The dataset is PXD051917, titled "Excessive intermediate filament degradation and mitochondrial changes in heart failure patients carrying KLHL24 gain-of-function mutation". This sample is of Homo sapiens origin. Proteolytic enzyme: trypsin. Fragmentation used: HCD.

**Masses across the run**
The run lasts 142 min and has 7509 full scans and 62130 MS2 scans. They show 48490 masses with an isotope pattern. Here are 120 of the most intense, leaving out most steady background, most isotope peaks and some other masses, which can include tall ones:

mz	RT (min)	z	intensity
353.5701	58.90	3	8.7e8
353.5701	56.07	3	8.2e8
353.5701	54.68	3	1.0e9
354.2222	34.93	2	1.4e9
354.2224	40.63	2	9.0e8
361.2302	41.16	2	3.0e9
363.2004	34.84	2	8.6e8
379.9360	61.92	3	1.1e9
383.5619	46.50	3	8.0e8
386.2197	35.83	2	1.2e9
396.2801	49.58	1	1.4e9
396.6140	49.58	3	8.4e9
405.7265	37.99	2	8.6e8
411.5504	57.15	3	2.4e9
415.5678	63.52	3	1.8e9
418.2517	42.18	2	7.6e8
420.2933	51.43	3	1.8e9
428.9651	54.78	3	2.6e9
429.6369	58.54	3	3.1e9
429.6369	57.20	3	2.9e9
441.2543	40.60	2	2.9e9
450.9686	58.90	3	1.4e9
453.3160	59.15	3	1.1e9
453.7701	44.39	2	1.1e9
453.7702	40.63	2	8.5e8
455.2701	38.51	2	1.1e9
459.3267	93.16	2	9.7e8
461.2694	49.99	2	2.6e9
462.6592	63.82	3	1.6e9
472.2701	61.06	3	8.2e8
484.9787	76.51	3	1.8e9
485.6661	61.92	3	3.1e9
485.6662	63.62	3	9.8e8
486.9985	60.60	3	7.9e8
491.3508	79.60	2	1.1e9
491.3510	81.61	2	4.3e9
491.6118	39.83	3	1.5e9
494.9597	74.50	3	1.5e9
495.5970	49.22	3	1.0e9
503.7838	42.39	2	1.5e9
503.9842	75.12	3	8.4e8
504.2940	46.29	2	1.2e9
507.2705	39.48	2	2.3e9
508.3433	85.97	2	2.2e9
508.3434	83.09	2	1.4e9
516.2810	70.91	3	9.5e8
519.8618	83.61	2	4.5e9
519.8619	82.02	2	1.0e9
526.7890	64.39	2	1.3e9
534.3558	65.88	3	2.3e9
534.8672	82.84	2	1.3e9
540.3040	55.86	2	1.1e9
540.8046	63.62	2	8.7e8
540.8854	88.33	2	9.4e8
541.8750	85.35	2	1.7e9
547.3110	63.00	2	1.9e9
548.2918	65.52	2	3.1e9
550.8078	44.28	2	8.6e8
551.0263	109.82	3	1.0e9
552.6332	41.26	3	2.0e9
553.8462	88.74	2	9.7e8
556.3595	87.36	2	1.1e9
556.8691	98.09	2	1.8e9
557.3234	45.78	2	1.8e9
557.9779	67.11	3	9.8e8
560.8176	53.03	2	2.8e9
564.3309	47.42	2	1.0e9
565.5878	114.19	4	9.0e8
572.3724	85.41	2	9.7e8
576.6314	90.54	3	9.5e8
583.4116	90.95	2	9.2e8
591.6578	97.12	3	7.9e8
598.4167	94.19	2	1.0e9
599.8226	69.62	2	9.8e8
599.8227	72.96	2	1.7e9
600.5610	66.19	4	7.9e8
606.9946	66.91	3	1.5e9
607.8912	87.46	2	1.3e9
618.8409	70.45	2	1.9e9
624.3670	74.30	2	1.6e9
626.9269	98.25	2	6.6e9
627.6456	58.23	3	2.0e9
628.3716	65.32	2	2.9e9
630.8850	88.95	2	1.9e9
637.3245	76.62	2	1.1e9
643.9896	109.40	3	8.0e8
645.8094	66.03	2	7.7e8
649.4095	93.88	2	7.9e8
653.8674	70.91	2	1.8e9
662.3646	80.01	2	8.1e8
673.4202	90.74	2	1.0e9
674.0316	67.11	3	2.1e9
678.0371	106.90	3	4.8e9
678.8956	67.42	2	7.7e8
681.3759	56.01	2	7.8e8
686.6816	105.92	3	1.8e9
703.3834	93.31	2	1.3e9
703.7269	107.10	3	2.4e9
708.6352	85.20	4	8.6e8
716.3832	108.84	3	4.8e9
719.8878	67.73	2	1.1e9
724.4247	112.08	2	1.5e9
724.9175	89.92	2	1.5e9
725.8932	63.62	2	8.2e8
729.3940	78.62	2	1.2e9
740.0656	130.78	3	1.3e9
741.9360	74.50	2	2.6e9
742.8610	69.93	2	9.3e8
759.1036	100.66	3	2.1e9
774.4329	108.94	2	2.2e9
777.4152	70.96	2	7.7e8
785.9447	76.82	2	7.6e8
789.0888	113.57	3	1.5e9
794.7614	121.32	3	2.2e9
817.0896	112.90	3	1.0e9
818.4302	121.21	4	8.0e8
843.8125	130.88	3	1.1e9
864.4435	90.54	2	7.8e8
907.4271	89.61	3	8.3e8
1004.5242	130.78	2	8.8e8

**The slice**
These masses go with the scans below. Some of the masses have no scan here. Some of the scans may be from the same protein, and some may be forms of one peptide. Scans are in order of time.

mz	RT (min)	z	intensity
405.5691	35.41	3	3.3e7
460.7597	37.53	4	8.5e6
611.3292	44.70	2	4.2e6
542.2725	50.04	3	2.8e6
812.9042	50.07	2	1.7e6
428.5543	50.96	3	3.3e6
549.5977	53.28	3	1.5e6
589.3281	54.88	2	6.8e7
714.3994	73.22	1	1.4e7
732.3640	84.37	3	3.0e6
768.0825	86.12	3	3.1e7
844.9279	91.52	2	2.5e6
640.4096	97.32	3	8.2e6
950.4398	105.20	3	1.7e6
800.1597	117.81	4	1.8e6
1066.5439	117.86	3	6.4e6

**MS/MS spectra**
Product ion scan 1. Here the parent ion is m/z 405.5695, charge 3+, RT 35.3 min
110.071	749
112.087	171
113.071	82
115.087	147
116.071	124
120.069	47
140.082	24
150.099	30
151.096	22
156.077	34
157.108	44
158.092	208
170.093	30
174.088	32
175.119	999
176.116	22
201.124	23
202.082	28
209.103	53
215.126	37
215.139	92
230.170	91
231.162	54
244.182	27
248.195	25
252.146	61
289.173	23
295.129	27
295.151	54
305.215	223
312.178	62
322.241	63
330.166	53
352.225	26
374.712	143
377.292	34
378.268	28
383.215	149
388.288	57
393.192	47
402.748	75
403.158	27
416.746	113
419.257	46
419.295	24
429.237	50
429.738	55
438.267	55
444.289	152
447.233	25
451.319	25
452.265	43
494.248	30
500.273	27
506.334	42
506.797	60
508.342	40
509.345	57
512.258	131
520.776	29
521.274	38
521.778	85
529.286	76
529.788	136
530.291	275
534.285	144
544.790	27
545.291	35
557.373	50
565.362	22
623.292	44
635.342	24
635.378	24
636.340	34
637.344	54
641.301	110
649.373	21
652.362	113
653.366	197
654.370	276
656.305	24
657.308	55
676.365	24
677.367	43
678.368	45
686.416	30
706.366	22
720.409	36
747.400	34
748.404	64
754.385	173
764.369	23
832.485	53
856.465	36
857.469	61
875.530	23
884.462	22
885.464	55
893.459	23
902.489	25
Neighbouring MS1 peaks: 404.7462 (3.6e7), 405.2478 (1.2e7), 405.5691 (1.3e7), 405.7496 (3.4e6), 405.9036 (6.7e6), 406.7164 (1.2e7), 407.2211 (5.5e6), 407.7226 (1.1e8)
Hits:
#1 (tmtpro)-RLEEAHR (confidence 0.99)
What each peak is: y1 175.119; y2 312.178; y3 383.215; y4 512.258; y5 641.301; y6 754.385; b1++ 231.162; b3++ 352.225; b4 832.485; b4++ 416.746; b5++ 452.265; y1-H2O 157.108; y1-NH3 158.092; y2-NH3 295.151; y4-H2O 494.248; y5-H2O 623.292; b2-NH3 557.373; b3-NH3 686.416; Imm-H 110.071; Imm-R-NH3 112.087; whole tag 305.215

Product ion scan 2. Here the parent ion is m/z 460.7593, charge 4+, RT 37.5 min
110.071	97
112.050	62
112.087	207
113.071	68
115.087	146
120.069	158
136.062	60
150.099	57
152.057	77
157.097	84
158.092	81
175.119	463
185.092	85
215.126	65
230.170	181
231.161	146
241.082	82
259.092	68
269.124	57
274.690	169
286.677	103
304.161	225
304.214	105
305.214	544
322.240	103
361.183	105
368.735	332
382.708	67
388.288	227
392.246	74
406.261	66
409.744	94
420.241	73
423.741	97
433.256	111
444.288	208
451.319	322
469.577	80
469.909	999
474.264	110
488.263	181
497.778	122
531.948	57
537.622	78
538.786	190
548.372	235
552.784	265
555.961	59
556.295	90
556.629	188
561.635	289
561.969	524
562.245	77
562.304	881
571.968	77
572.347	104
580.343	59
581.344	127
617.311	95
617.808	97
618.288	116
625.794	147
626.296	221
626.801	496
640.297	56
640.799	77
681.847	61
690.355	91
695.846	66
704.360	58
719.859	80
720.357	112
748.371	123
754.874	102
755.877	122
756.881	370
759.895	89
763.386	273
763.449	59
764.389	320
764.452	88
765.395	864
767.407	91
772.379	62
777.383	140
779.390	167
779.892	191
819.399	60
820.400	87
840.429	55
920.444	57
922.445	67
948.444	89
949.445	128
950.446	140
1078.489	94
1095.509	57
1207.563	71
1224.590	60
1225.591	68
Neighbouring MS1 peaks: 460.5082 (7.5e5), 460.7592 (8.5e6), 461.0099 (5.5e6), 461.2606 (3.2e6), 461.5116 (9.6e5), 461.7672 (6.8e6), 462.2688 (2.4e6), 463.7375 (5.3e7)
Hits:
#1 (tmtpro)-RQQEEEERK(tmtpro) (confidence 0.99)
What each peak is: y1 451.319; y2++ 304.214; y3++ 368.735; y4++ 433.256; y5++ 497.778; y6++ 562.304; y8++ 690.355; b1++ 231.161; b4++ 423.741; b5++ 488.263; b6++ 552.784; y8-NH3++ 681.847; b2-NH3 572.347; b2-NH3++ 286.677; Imm-R-NH3 112.087; whole tag 305.214

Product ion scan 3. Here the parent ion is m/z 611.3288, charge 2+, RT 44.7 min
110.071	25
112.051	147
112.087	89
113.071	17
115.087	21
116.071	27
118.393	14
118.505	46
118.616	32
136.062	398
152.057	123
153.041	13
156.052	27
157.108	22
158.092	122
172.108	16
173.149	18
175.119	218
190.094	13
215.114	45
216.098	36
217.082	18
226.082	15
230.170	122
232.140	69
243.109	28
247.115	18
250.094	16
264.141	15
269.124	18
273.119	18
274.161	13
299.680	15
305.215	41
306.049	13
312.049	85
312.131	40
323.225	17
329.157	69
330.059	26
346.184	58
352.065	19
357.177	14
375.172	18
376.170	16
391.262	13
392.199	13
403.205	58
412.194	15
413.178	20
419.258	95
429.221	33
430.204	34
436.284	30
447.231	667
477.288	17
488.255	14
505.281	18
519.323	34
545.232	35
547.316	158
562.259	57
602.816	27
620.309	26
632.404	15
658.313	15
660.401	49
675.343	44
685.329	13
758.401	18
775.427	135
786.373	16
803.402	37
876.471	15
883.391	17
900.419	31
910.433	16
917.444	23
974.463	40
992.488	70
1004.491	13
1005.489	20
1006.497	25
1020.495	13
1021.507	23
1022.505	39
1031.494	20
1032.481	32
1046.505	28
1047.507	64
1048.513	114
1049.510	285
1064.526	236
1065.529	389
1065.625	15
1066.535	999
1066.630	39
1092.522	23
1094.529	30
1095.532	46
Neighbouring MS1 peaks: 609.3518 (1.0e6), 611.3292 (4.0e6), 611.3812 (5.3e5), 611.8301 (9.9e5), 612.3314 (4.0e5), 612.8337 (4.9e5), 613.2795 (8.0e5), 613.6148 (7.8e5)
Hits:
#1 (tmtpro)-NQLDTNGR (confidence 0.99)
What each peak is: y1 175.119; y2 232.140; y3 346.184; y4 447.231; y5 562.259; y6 675.343; y7 803.402; b1 419.258; b2 547.316; b3 660.401; b4 775.427; b5 876.471; y1-H2O 157.108; y1-NH3 158.092; y2-NH3 215.114; y3-NH3 329.157; y4-H2O 429.221; y4-NH3 430.204; y5-NH3 545.232; y5-NH3++ 273.119; y6-NH3 658.313; y7-NH3 786.373; b4-NH3 758.401; a1 391.262; a2 519.323; a3 632.404; precursor-NH3++ 602.816; QLD internal 357.177; Imm-R-NH3 112.087; whole tag 305.215

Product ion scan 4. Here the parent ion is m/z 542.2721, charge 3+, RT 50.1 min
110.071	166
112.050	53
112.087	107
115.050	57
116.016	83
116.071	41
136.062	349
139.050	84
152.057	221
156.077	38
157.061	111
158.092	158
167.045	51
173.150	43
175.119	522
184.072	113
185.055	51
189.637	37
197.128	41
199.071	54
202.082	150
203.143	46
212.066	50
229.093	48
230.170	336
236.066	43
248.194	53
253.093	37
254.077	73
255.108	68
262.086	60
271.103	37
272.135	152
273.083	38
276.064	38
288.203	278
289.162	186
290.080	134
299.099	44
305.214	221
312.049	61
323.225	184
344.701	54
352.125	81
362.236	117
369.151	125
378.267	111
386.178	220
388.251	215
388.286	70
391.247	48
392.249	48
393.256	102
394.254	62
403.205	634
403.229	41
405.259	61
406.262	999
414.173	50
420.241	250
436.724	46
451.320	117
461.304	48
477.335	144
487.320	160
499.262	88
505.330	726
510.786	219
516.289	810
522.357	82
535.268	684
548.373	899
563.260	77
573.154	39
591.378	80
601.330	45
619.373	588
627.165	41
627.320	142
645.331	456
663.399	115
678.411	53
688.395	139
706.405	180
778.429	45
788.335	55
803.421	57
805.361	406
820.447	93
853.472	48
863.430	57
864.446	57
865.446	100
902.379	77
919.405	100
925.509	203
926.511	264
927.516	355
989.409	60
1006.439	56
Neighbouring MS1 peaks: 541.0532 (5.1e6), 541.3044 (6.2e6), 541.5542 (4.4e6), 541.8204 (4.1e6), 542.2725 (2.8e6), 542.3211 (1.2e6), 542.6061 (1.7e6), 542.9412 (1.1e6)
Hits:
#1 (tmtpro)-TVNSNC(cam)EINNR (confidence 0.99)
What each peak is: y1 175.119; y2 289.162; y3 403.205; y4 516.289; y5 645.331; y6 805.361; y7 919.405; y8 1006.439; b1 406.262; b2 505.330; b3 619.373; b4 706.405; b5 820.447; y1-NH3 158.092; y2-NH3 272.135; y3-NH3 386.178; y4-NH3 499.262; y5-H2O 627.320; y6-NH3 788.335; y7-NH3 902.379; y8-NH3 989.409; b2-H2O 487.320; b4-H2O 688.395; b5-NH3 803.421; a1 378.267; a2 477.335; a3 591.378; a4 678.411; NS-H2O internal 184.072; NS internal 202.082; NN internal 229.093; C(cam)E-CO internal 262.086; C(cam)E internal 290.080; Imm-R-NH3 112.087; whole tag 305.214

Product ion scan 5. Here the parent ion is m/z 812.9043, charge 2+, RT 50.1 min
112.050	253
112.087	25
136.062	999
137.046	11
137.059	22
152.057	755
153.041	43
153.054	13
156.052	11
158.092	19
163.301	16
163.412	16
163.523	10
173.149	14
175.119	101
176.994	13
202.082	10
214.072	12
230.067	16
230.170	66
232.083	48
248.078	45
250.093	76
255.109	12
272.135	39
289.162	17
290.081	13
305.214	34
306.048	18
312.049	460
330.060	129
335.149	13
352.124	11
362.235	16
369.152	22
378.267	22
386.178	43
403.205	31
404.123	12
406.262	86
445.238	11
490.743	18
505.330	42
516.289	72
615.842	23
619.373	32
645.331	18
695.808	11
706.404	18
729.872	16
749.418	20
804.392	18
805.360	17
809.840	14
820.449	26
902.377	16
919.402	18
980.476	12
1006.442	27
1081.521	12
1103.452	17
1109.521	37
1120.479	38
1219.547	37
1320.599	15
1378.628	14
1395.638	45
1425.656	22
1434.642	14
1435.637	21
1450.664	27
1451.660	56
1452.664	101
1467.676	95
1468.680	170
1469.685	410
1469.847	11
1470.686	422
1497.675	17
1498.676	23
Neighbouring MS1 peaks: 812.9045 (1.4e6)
The same neutral mass as scan 4, in a different charge state and at about the same time. Recurring here: that scan's y1, y2, y3, y4, y5, y6, y7 and y8.
Hits:
#1 (tmtpro)-TVNSNC(cam)EINNR (confidence 0.90)
What each peak is: y1 175.119; y2 289.162; y3 403.205; y4 516.289; y5 645.331; y6 805.360; y7 919.402; y8 1006.442; y9 1120.479; y10 1219.547; b1 406.262; b2 505.330; b3 619.373; b4 706.404; b5 820.449; b6 980.476; b7 1109.521; y1-NH3 158.092; y2-NH3 272.135; y3-NH3 386.178; y7-NH3 902.377; y9-NH3 1103.452; a1 378.267; a7 1081.521; precursor-NH3++ 804.392; Imm-R-NH3 112.087; whole tag 305.214

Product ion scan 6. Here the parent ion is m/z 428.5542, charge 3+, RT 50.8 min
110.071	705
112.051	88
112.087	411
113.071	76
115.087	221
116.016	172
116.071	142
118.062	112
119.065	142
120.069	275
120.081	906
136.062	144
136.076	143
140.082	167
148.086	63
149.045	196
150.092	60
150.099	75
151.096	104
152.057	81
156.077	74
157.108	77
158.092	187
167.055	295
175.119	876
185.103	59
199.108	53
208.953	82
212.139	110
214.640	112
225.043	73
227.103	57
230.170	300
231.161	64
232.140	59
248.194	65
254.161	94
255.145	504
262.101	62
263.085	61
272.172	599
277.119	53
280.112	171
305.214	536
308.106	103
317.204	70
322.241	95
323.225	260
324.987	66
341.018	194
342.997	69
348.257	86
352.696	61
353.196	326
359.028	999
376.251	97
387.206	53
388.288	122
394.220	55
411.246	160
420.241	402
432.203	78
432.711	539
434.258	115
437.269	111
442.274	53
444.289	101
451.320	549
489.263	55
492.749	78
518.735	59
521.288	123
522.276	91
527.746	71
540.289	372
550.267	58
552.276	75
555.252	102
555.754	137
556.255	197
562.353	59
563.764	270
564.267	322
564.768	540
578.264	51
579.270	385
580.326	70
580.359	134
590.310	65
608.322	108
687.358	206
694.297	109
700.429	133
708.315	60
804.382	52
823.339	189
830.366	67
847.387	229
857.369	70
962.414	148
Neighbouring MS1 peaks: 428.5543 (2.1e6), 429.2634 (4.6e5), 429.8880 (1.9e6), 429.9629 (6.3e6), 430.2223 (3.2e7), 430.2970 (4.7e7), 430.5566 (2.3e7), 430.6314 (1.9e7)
Hits:
#1 (tmtpro)-DC(cam)FERPR (confidence 0.98)
What each peak is: y1 175.119; y2 272.172; y3++ 214.640; y5++ 352.696; y6++ 432.711; b1 420.241; y1-H2O 157.108; y1-NH3 158.092; y2-H2O 254.161; y2-NH3 255.145; y3-NH3 411.246; y4-NH3 540.289; y5-NH3 687.358; y6-NH3 847.387; a2 552.276; Imm-R-NH3 112.087; Imm-F 120.081; whole tag 305.214

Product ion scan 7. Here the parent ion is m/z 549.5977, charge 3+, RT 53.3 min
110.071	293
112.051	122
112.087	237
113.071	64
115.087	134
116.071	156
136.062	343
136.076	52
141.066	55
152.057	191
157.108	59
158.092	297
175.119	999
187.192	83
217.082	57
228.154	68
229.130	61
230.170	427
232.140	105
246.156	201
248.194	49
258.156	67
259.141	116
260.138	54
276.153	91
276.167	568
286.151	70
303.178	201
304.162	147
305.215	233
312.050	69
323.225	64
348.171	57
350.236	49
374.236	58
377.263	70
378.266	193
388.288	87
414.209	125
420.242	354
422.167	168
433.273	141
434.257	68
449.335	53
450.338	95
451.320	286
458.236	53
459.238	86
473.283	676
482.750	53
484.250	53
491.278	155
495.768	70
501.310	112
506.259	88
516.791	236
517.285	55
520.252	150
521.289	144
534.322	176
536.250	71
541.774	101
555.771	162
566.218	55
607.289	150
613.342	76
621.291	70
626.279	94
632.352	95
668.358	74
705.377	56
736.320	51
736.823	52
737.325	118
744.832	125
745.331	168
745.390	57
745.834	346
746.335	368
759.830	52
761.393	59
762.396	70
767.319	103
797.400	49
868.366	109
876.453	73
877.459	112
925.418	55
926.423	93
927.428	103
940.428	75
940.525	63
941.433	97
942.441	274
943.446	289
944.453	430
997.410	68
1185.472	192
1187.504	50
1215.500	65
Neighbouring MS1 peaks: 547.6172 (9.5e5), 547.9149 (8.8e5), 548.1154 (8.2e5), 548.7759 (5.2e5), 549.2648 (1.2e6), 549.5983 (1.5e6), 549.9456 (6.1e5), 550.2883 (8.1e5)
Hits:
#1 (tmtpro)-RGMETC(cam)AMETR with an M+1 precursor (confidence 0.99)
What each peak is: y1 175.119; y2 276.167; y4 536.250; y5 607.289; y6 767.319; y7 868.366; y8 997.410; y10 1185.472; b6++ 520.252; b7++ 555.771; b8++ 621.291; y1-H2O 157.108; y1-NH3 158.092; y2-H2O 258.156; y2-NH3 259.141; b2-NH3 501.310; b3-NH3 632.352; b4-NH3 761.393; Imm-R-NH3 112.087; whole tag 305.215; b4-NH3 13C 762.396

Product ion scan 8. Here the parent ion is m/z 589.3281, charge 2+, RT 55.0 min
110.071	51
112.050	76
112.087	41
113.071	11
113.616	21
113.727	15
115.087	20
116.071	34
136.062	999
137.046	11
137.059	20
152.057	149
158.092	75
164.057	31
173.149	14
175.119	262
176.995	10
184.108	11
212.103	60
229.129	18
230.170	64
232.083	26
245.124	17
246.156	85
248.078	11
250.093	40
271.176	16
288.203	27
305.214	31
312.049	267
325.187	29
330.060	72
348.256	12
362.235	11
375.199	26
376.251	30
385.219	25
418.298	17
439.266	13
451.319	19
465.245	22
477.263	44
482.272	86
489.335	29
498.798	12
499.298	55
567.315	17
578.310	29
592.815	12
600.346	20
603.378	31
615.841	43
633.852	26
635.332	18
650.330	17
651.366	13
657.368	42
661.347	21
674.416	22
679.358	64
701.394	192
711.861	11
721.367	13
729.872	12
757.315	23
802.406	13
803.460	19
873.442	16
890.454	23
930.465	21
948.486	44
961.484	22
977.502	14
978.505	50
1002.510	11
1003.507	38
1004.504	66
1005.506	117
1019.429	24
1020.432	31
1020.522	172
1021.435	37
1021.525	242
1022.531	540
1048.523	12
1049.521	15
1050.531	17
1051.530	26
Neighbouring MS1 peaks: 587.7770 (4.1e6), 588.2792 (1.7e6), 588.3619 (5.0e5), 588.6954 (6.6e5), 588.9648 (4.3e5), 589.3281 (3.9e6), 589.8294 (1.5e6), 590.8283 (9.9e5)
Hits:
#1 (tmtpro)-ALNAEEAR (confidence 0.90)
What each peak is: y1 175.119; y2 246.156; y3 375.199; y7 802.406; b1 376.251; b2 489.335; b3 603.378; b4 674.416; b5 803.460; y1-NH3 158.092; y2-NH3 229.129; a1 348.256; Imm-R-NH3 112.087; whole tag 305.214
Further peaks fit a co-eluting peptide: (tmtpro)-GDTTPNLR (2+, m/z 589.33): y2 288.203; b2 477.263; y4 499.298; b3 578.310; y5 600.346; b4 679.358; y6 701.394; b6 890.454

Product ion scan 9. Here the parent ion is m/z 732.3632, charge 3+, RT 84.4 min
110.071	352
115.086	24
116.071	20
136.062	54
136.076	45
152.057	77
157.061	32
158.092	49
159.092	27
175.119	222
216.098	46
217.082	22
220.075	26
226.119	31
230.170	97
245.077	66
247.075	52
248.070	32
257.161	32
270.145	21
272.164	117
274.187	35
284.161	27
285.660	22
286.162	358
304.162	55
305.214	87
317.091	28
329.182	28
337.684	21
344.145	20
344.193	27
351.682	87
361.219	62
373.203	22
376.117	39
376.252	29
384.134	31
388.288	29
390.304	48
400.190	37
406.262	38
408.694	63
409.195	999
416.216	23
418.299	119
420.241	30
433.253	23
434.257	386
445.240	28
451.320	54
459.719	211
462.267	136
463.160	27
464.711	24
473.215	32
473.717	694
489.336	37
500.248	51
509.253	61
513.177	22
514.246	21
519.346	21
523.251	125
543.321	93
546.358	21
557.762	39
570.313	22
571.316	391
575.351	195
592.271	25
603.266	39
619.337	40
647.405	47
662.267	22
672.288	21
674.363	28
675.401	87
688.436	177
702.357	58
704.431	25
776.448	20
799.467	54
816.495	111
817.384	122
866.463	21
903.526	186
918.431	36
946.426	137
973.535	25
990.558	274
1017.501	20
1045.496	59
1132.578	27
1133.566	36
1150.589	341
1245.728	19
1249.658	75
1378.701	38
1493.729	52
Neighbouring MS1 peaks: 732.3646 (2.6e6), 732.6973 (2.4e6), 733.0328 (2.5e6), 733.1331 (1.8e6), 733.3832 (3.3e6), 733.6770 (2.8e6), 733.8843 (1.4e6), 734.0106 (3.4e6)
Hits:
#1 (tmtpro)-EHMDEVC(cam)SSQLLTSVR (confidence 0.99)
What each peak is: y1 175.119; y2 274.187; y3 361.219; y4 462.267; y5 575.351; y6 688.436; y7 816.495; y8 903.526; y9 990.558; y10 1150.589; y11 1249.658; y12 1378.701; y13 1493.729; b1 434.257; b2 571.316; b2++ 286.162; b3 702.357; b3++ 351.682; b4 817.384; b4++ 409.195; b5 946.426; b5++ 473.717; b6 1045.496; b6++ 523.251; b7++ 603.266; y1-NH3 158.092; y2-NH3 257.161; y3-NH3 344.193; y4-NH3 445.240; y7-NH3 799.467; y9-NH3 973.535; y10-H2O 1132.578; y10-NH3 1133.566; b4-H2O++ 400.190; b5-H2O++ 464.711; b6-H2O++ 514.246; a1 406.262; a2 543.321; a3 674.363; a5 918.431; a6 1017.501; SQ internal 216.098; DE-CO internal 217.082; C(cam)S-CO internal 220.075; DE internal 245.077; MD internal 247.075; C(cam)S internal 248.070; SQL internal 329.182; DEV internal 344.145; MDE internal 376.117; HMD internal 384.134; SSQL internal 416.216; C(cam)SSQ internal 463.160; HMDE internal 513.177; Imm-H 110.071; whole tag 305.214

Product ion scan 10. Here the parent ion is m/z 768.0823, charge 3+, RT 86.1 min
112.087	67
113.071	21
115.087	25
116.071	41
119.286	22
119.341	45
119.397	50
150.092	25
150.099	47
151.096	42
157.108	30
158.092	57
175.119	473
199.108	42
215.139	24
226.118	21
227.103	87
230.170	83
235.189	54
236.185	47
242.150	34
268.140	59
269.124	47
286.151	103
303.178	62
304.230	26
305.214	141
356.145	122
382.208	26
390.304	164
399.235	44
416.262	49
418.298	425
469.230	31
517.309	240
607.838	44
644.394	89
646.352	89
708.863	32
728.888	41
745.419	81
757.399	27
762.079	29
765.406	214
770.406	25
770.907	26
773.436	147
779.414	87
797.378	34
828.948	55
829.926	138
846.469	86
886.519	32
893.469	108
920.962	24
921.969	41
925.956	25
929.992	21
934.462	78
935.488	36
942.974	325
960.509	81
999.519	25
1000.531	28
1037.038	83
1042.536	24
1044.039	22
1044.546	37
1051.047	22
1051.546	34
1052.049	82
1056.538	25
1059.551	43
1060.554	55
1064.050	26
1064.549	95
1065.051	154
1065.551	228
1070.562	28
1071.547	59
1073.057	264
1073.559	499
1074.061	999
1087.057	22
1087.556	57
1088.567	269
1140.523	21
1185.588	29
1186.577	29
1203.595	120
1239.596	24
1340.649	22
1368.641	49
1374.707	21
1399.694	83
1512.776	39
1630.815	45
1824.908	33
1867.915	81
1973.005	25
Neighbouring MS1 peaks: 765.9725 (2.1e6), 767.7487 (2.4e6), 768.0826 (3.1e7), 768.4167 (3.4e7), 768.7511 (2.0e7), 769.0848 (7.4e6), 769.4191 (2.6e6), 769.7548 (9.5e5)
Hits:
#1 (tmtpro)-LPEELGRDQNTVETLQR (confidence 0.99)
What each peak is: y1 175.119; y2 303.178; y3 416.262; y4 517.309; y5 646.352; y6 745.419; y7 846.469; y8 960.509; y9 1088.567; y10 1203.595; y12++ 708.863; y13++ 765.406; y14++ 829.926; y16++ 942.974; b1 418.298; b3 644.394; b4 773.436; b5 886.519; b8++ 607.838; b10++ 728.888; b11++ 779.414; b12++ 828.948; b13++ 893.469; b15++ 1000.531; y1-H2O 157.108; y1-NH3 158.092; y2-NH3 286.151; y3-NH3 399.235; y9-H2O 1070.562; y9-NH3 1071.547; y10-H2O 1185.588; y10-NH3 1186.577; y12-NH3 1399.694; y13-NH3 1512.776; y16-NH3 1867.915; y16-NH3++ 934.462; b11-H2O++ 770.406; b11-NH3++ 770.907; b14-NH3++ 935.488; a1 390.304; precursor-H2O+++ 762.079; PE-CO internal 199.108; TL internal 215.139; PE internal 227.103; LQ internal 242.150; PEE internal 356.145; PEEL internal 469.230; Imm-R-NH3 112.087; whole tag 305.214

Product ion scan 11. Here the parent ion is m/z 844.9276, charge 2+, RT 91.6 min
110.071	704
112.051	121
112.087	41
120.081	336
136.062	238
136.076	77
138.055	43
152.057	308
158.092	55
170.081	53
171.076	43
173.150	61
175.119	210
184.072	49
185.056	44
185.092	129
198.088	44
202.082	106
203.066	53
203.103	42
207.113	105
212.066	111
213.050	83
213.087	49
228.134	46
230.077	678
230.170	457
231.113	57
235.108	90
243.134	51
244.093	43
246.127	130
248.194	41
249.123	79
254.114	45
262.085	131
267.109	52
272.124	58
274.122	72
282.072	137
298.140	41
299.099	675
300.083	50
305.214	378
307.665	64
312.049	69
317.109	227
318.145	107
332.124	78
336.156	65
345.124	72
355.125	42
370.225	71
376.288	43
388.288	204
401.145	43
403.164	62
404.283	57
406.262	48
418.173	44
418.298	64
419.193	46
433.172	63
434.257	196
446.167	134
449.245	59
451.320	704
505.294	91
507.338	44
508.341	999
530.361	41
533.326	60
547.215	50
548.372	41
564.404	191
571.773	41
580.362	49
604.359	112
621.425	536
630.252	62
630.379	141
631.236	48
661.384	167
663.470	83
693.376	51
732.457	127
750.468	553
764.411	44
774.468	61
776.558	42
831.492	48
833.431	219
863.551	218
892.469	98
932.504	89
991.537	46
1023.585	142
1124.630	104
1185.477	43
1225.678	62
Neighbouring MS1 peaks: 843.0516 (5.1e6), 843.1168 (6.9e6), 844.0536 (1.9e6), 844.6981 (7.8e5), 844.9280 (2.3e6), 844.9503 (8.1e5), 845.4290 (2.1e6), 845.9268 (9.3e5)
Hits:
#1 NDSFTTC(cam)IELGK(tmtpro) (confidence 0.99)
What each peak is: y1 451.320; y2 508.341; y3 621.425; y4 750.468; y5 863.551; y6 1023.585; y7 1124.630; y8 1225.678; b2 230.077; b3 317.109; y4-H2O 732.457; b2-H2O 212.066; b2-NH3 213.050; b3-H2O 299.099; b3-NH3 300.083; b4-H2O 446.167; b5-H2O 547.215; a2 202.082; DS-H2O internal 185.056; TT-H2O internal 185.092; DS internal 203.066; TT internal 203.103; SF-CO internal 207.113; FT-H2O internal 231.113; SF internal 235.108; IE internal 243.134; C(cam)I-CO internal 246.127; FT internal 249.123; TC(cam) internal 262.085; C(cam)I internal 274.122; SFT-H2O internal 318.145; SFT internal 336.156; C(cam)IE internal 403.164; Imm-F 120.081; whole tag 305.214

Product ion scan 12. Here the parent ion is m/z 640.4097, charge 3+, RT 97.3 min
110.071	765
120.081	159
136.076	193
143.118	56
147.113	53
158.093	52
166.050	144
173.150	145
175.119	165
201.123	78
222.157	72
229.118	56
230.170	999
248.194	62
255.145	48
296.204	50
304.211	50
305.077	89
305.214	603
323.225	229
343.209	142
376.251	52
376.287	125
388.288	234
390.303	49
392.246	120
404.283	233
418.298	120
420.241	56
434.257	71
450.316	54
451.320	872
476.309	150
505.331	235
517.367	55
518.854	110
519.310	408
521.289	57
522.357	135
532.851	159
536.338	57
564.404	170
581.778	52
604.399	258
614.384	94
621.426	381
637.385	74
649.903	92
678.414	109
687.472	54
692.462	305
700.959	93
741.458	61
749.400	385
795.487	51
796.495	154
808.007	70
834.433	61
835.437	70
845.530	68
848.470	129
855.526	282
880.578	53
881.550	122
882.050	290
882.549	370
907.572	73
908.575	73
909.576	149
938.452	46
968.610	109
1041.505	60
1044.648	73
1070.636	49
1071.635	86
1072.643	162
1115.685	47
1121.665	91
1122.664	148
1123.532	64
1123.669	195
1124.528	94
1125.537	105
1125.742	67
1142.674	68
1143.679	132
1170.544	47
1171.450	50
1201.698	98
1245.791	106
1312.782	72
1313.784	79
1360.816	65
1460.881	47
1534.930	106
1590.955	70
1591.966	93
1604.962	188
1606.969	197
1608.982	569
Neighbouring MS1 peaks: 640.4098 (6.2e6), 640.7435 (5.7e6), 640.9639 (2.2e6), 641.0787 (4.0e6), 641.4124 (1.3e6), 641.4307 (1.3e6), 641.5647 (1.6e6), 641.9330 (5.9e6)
Hits:
#1 (tmtpro)-VDK(tmtpro)LYAGLK(tmtpro) (confidence 0.99)
What each peak is: y1 451.320; y2 564.404; y3 621.426; y4 692.462; y5 855.526; y6 968.610; y7++ 700.959; b1 404.283; b2 519.310; b3++ 476.309; b4++ 532.851; b5++ 614.384; b6++ 649.903; b7++ 678.414; y3-NH3 604.399; a1 376.287; Imm-Y 136.076; whole tag 305.214

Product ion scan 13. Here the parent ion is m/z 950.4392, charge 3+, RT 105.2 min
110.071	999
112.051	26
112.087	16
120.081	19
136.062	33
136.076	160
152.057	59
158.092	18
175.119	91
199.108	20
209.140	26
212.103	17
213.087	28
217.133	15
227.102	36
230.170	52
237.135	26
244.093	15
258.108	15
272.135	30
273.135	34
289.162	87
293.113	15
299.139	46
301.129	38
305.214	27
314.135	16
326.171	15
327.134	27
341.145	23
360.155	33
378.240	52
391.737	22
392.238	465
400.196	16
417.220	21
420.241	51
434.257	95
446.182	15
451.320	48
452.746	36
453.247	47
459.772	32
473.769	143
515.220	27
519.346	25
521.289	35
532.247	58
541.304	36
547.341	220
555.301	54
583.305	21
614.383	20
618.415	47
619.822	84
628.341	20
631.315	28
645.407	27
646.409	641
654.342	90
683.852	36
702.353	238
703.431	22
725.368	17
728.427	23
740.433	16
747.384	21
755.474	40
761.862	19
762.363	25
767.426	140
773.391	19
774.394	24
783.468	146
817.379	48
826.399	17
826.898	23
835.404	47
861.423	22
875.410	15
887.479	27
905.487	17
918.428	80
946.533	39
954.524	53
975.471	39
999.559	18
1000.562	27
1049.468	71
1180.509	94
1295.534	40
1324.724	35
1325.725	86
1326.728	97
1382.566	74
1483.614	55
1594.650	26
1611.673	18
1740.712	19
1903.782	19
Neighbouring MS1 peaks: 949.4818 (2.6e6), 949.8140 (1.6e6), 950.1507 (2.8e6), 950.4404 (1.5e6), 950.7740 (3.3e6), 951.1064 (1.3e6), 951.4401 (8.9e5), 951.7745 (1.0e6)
Hits:
#1 (tmtpro)-ELVHYYEQTSDMMTDAVNENR (confidence 0.99)
What each peak is: y1 175.119; y2 289.162; y4 532.247; y5 631.315; y6 702.353; y7 817.379; y8 918.428; y9 1049.468; y10 1180.509; y11 1295.534; y12 1382.566; y13 1483.614; y14 1611.673; y15 1740.712; y16 1903.782; b1 434.257; b2 547.341; b3 646.409; b4 783.468; b4++ 392.238; b5 946.533; b5++ 473.769; b6++ 555.301; b7++ 619.822; b8++ 683.852; b11++ 835.404; y1-NH3 158.092; y2-NH3 272.135; y3-H2O 400.196; y4-NH3 515.220; y14-NH3 1594.650; b9-H2O++ 725.368; b11-H2O++ 826.399; b11-NH3++ 826.898; a2 519.346; a3 618.415; a4 755.474; VH-CO internal 209.140; VH internal 237.135; NE internal 244.093; EQ internal 258.108; HY-CO internal 273.135; YE internal 293.113; YY-CO internal 299.139; HY internal 301.129; YY internal 327.134; Imm-H 110.071; Imm-R-NH3 112.087; Imm-Y 136.076; whole tag 305.214
Further peaks fit a co-eluting peptide: (tmtpro)-DTPENNPDTPFDFTPENYK(tmtpro) (3+, m/z 950.46): y1 451.320; b2 521.289; y2 614.383; y3 728.427; b4 747.384; b5 861.423; y5 954.524; b6 975.471

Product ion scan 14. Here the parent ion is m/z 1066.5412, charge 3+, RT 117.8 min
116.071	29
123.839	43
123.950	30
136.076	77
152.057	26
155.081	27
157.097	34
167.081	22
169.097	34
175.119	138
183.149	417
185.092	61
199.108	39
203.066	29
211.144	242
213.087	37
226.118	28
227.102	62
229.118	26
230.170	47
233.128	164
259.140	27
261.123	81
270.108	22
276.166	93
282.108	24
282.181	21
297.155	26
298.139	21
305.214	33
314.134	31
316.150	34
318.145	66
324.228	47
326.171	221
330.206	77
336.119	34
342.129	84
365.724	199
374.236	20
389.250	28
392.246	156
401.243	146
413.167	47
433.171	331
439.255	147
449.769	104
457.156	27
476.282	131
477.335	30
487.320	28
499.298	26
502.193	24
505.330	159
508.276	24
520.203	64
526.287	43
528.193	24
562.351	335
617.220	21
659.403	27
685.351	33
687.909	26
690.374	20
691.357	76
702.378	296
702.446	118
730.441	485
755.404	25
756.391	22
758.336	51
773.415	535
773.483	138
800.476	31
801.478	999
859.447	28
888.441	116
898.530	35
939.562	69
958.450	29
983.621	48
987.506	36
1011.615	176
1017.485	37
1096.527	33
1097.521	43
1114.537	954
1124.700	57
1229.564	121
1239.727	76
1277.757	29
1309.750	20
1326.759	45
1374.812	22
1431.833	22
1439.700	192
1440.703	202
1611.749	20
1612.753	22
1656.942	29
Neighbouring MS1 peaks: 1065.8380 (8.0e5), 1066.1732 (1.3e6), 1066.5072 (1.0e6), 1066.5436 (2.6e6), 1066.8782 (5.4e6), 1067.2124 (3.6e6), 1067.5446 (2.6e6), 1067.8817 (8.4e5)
Hits:
#1 (tmtpro)-SLGPAAPIIDSPYGDPIDPEDAPESITR (confidence 0.99)
What each peak is: y1 175.119; y2 276.166; y3 389.250; y4 476.282; y6 702.378; y7 773.415; y8 888.441; y9 1017.485; y10 1114.537; y11 1229.564; y13 1439.700; y15 1611.749; b1 392.246; b2 505.330; b3 562.351; b4 659.403; b5 730.441; b6 801.478; b7 898.530; b8 1011.615; b9 1124.700; b10 1239.727; b11 1326.759; y2-NH3 259.140; y6-NH3 685.351; y7-H2O 755.404; y7-NH3 756.391; y10-H2O 1096.527; b2-H2O 487.320; a2 477.335; a5 702.446; a6 773.483; a8 983.621; GP internal 155.081; SP-CO internal 157.097; SP-H2O internal 167.081; PA internal 169.097; PI-CO internal 183.149; SP internal 185.092; PE-CO internal 199.108; DS internal 203.066; PI internal 211.144; DP internal 213.087; GPA internal 226.118; PE internal 227.102; ID internal 229.118; PY-CO internal 233.128; PY internal 261.123; GDP internal 270.108; API internal 282.181; GPAA internal 297.155; APE internal 298.139; PES internal 314.134; IDS internal 316.150; PYG internal 318.145; PII internal 324.228; DPI internal 326.171; YGD internal 336.119; DPE internal 342.129; PEDA internal 413.167; PYGD internal 433.171; PIID internal 439.255; DPED internal 457.156; PIIDS internal 526.287; Imm-Y 136.076; whole tag 305.214; y10-H2O 13C 1097.521; y13 13C 1440.703; y15 13C 1612.753

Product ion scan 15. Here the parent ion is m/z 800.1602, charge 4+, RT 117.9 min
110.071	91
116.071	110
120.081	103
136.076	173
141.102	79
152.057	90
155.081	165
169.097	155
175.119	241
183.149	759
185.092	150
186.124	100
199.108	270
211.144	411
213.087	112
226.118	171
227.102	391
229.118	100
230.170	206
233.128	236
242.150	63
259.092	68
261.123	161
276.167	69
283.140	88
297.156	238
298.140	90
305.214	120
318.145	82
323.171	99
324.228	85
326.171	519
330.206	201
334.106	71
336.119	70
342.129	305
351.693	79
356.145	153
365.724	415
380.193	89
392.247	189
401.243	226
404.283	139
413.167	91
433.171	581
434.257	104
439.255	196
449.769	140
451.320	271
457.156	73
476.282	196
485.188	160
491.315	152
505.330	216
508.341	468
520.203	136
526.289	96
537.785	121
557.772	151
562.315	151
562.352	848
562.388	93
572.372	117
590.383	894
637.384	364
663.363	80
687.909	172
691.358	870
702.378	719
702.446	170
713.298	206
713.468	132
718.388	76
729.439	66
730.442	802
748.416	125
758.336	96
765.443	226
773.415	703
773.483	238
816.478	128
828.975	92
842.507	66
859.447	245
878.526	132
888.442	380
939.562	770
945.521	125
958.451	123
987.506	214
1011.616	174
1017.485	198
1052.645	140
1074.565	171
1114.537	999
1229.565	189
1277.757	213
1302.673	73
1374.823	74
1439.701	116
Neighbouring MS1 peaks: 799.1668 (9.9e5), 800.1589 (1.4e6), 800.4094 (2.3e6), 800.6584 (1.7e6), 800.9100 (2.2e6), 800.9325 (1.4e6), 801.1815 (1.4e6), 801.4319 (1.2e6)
The same neutral mass as scan 14, in a different charge state and at about the same time. The peaks in common include scan 14's y4, y6, y7, y8, y9, y10, y11 and y13.
Hits:
#1 (tmtpro)-SLGPAAPIIDSPYGDPIDPEDAPESITR (confidence 0.99)
What each peak is: y1 175.119; y2 276.167; y4 476.282; y6 702.378; y6++ 351.693; y7 773.415; y8 888.442; y9 1017.485; y10 1114.537; y10++ 557.772; y11 1229.565; y13 1439.701; b1 392.247; b2 505.330; b3 562.352; b5 730.442; b8 1011.616; y3-H2O++ 186.124; a5 702.446; GPA internal 226.118; GPAA internal 297.156; APE internal 298.140; PYG internal 318.145; PII internal 324.228; DPI internal 326.171; YGD internal 336.119; DPE internal 342.129; PEDA internal 413.167; PYGD internal 433.171; PIID internal 439.255; DPED internal 457.156; PIIDS internal 526.289; Imm-Y 136.076; whole tag 305.214
Further peaks fit a co-eluting peptide: (tmtpro)-VSVPEEELDAM(ox)LQEGK(tmtpro) (3+, m/z 800.09): y1 451.320; b2 491.315; y2 508.341; b3 590.383; y3 637.384; y4 765.443; b5 816.478; y5 878.526; b6 945.521; b7 1074.565; b9 1302.673

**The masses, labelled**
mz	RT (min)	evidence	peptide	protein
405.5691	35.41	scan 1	(tmtpro)-RLEEAHR	SPTBN1
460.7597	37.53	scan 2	(tmtpro)-RQQEEEERK(tmtpro)	SPTBN1
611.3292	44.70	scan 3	(tmtpro)-NQLDTNGR	PCM1
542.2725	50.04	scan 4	(tmtpro)-TVNSNC(cam)EINNR	PCM1
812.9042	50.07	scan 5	(tmtpro)-TVNSNC(cam)EINNR	PCM1
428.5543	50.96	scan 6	(tmtpro)-DC(cam)FERPR	SLU7
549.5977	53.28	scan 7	(tmtpro)-RGMETC(cam)AMETR with an M+1 precursor	CSTF2T
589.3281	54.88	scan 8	(tmtpro)-ALNAEEAR	SLU7
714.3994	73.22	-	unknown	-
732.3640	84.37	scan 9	(tmtpro)-EHMDEVC(cam)SSQLLTSVR	PCM1
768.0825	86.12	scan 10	(tmtpro)-LPEELGRDQNTVETLQR	SPTBN1
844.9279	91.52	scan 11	NDSFTTC(cam)IELGK(tmtpro)	SPTBN1
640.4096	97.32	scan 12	(tmtpro)-VDK(tmtpro)LYAGLK(tmtpro)	SPTBN1 (or a close relative)
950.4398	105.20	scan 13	(tmtpro)-ELVHYYEQTSDMMTDAVNENR	PCM1
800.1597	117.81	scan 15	(tmtpro)-SLGPAAPIIDSPYGDPIDPEDAPESITR	CSTF2T
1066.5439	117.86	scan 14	(tmtpro)-SLGPAAPIIDSPYGDPIDPEDAPESITR	CSTF2T

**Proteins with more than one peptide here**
- Scans 1, 2, 10, 11 and 12: 5 peptides of Spectrin beta chain, non-erythrocytic 1 (SPTBN1, Q01082). These scans cover residues 1587-1593, 1676-1684, 1828-1844, 1964-1975 and 2089-2097 of its 2364 residues. 1 of the peptides could also come from a close relative.
- Scans 3, 4, 5, 9 and 13: 4 peptides of Pericentriolar material 1 protein (PCM1, Q15154). These scans cover residues 505-525, 577-587, 1242-1249 and 1610-1625 of its 2024 residues.
- Scans 6 and 8: 2 peptides of Pre-mRNA-splicing factor SLU7 (SLU7, O95391). These scans cover residues 132-138 and 528-535 of its 586 residues.
- Scans 7, 14 and 15: 2 peptides of Cleavage stimulation factor subunit 2 tau variant (CSTF2T, Q9H0L4). These scans cover residues 103-130 and 436-446 of its 616 residues.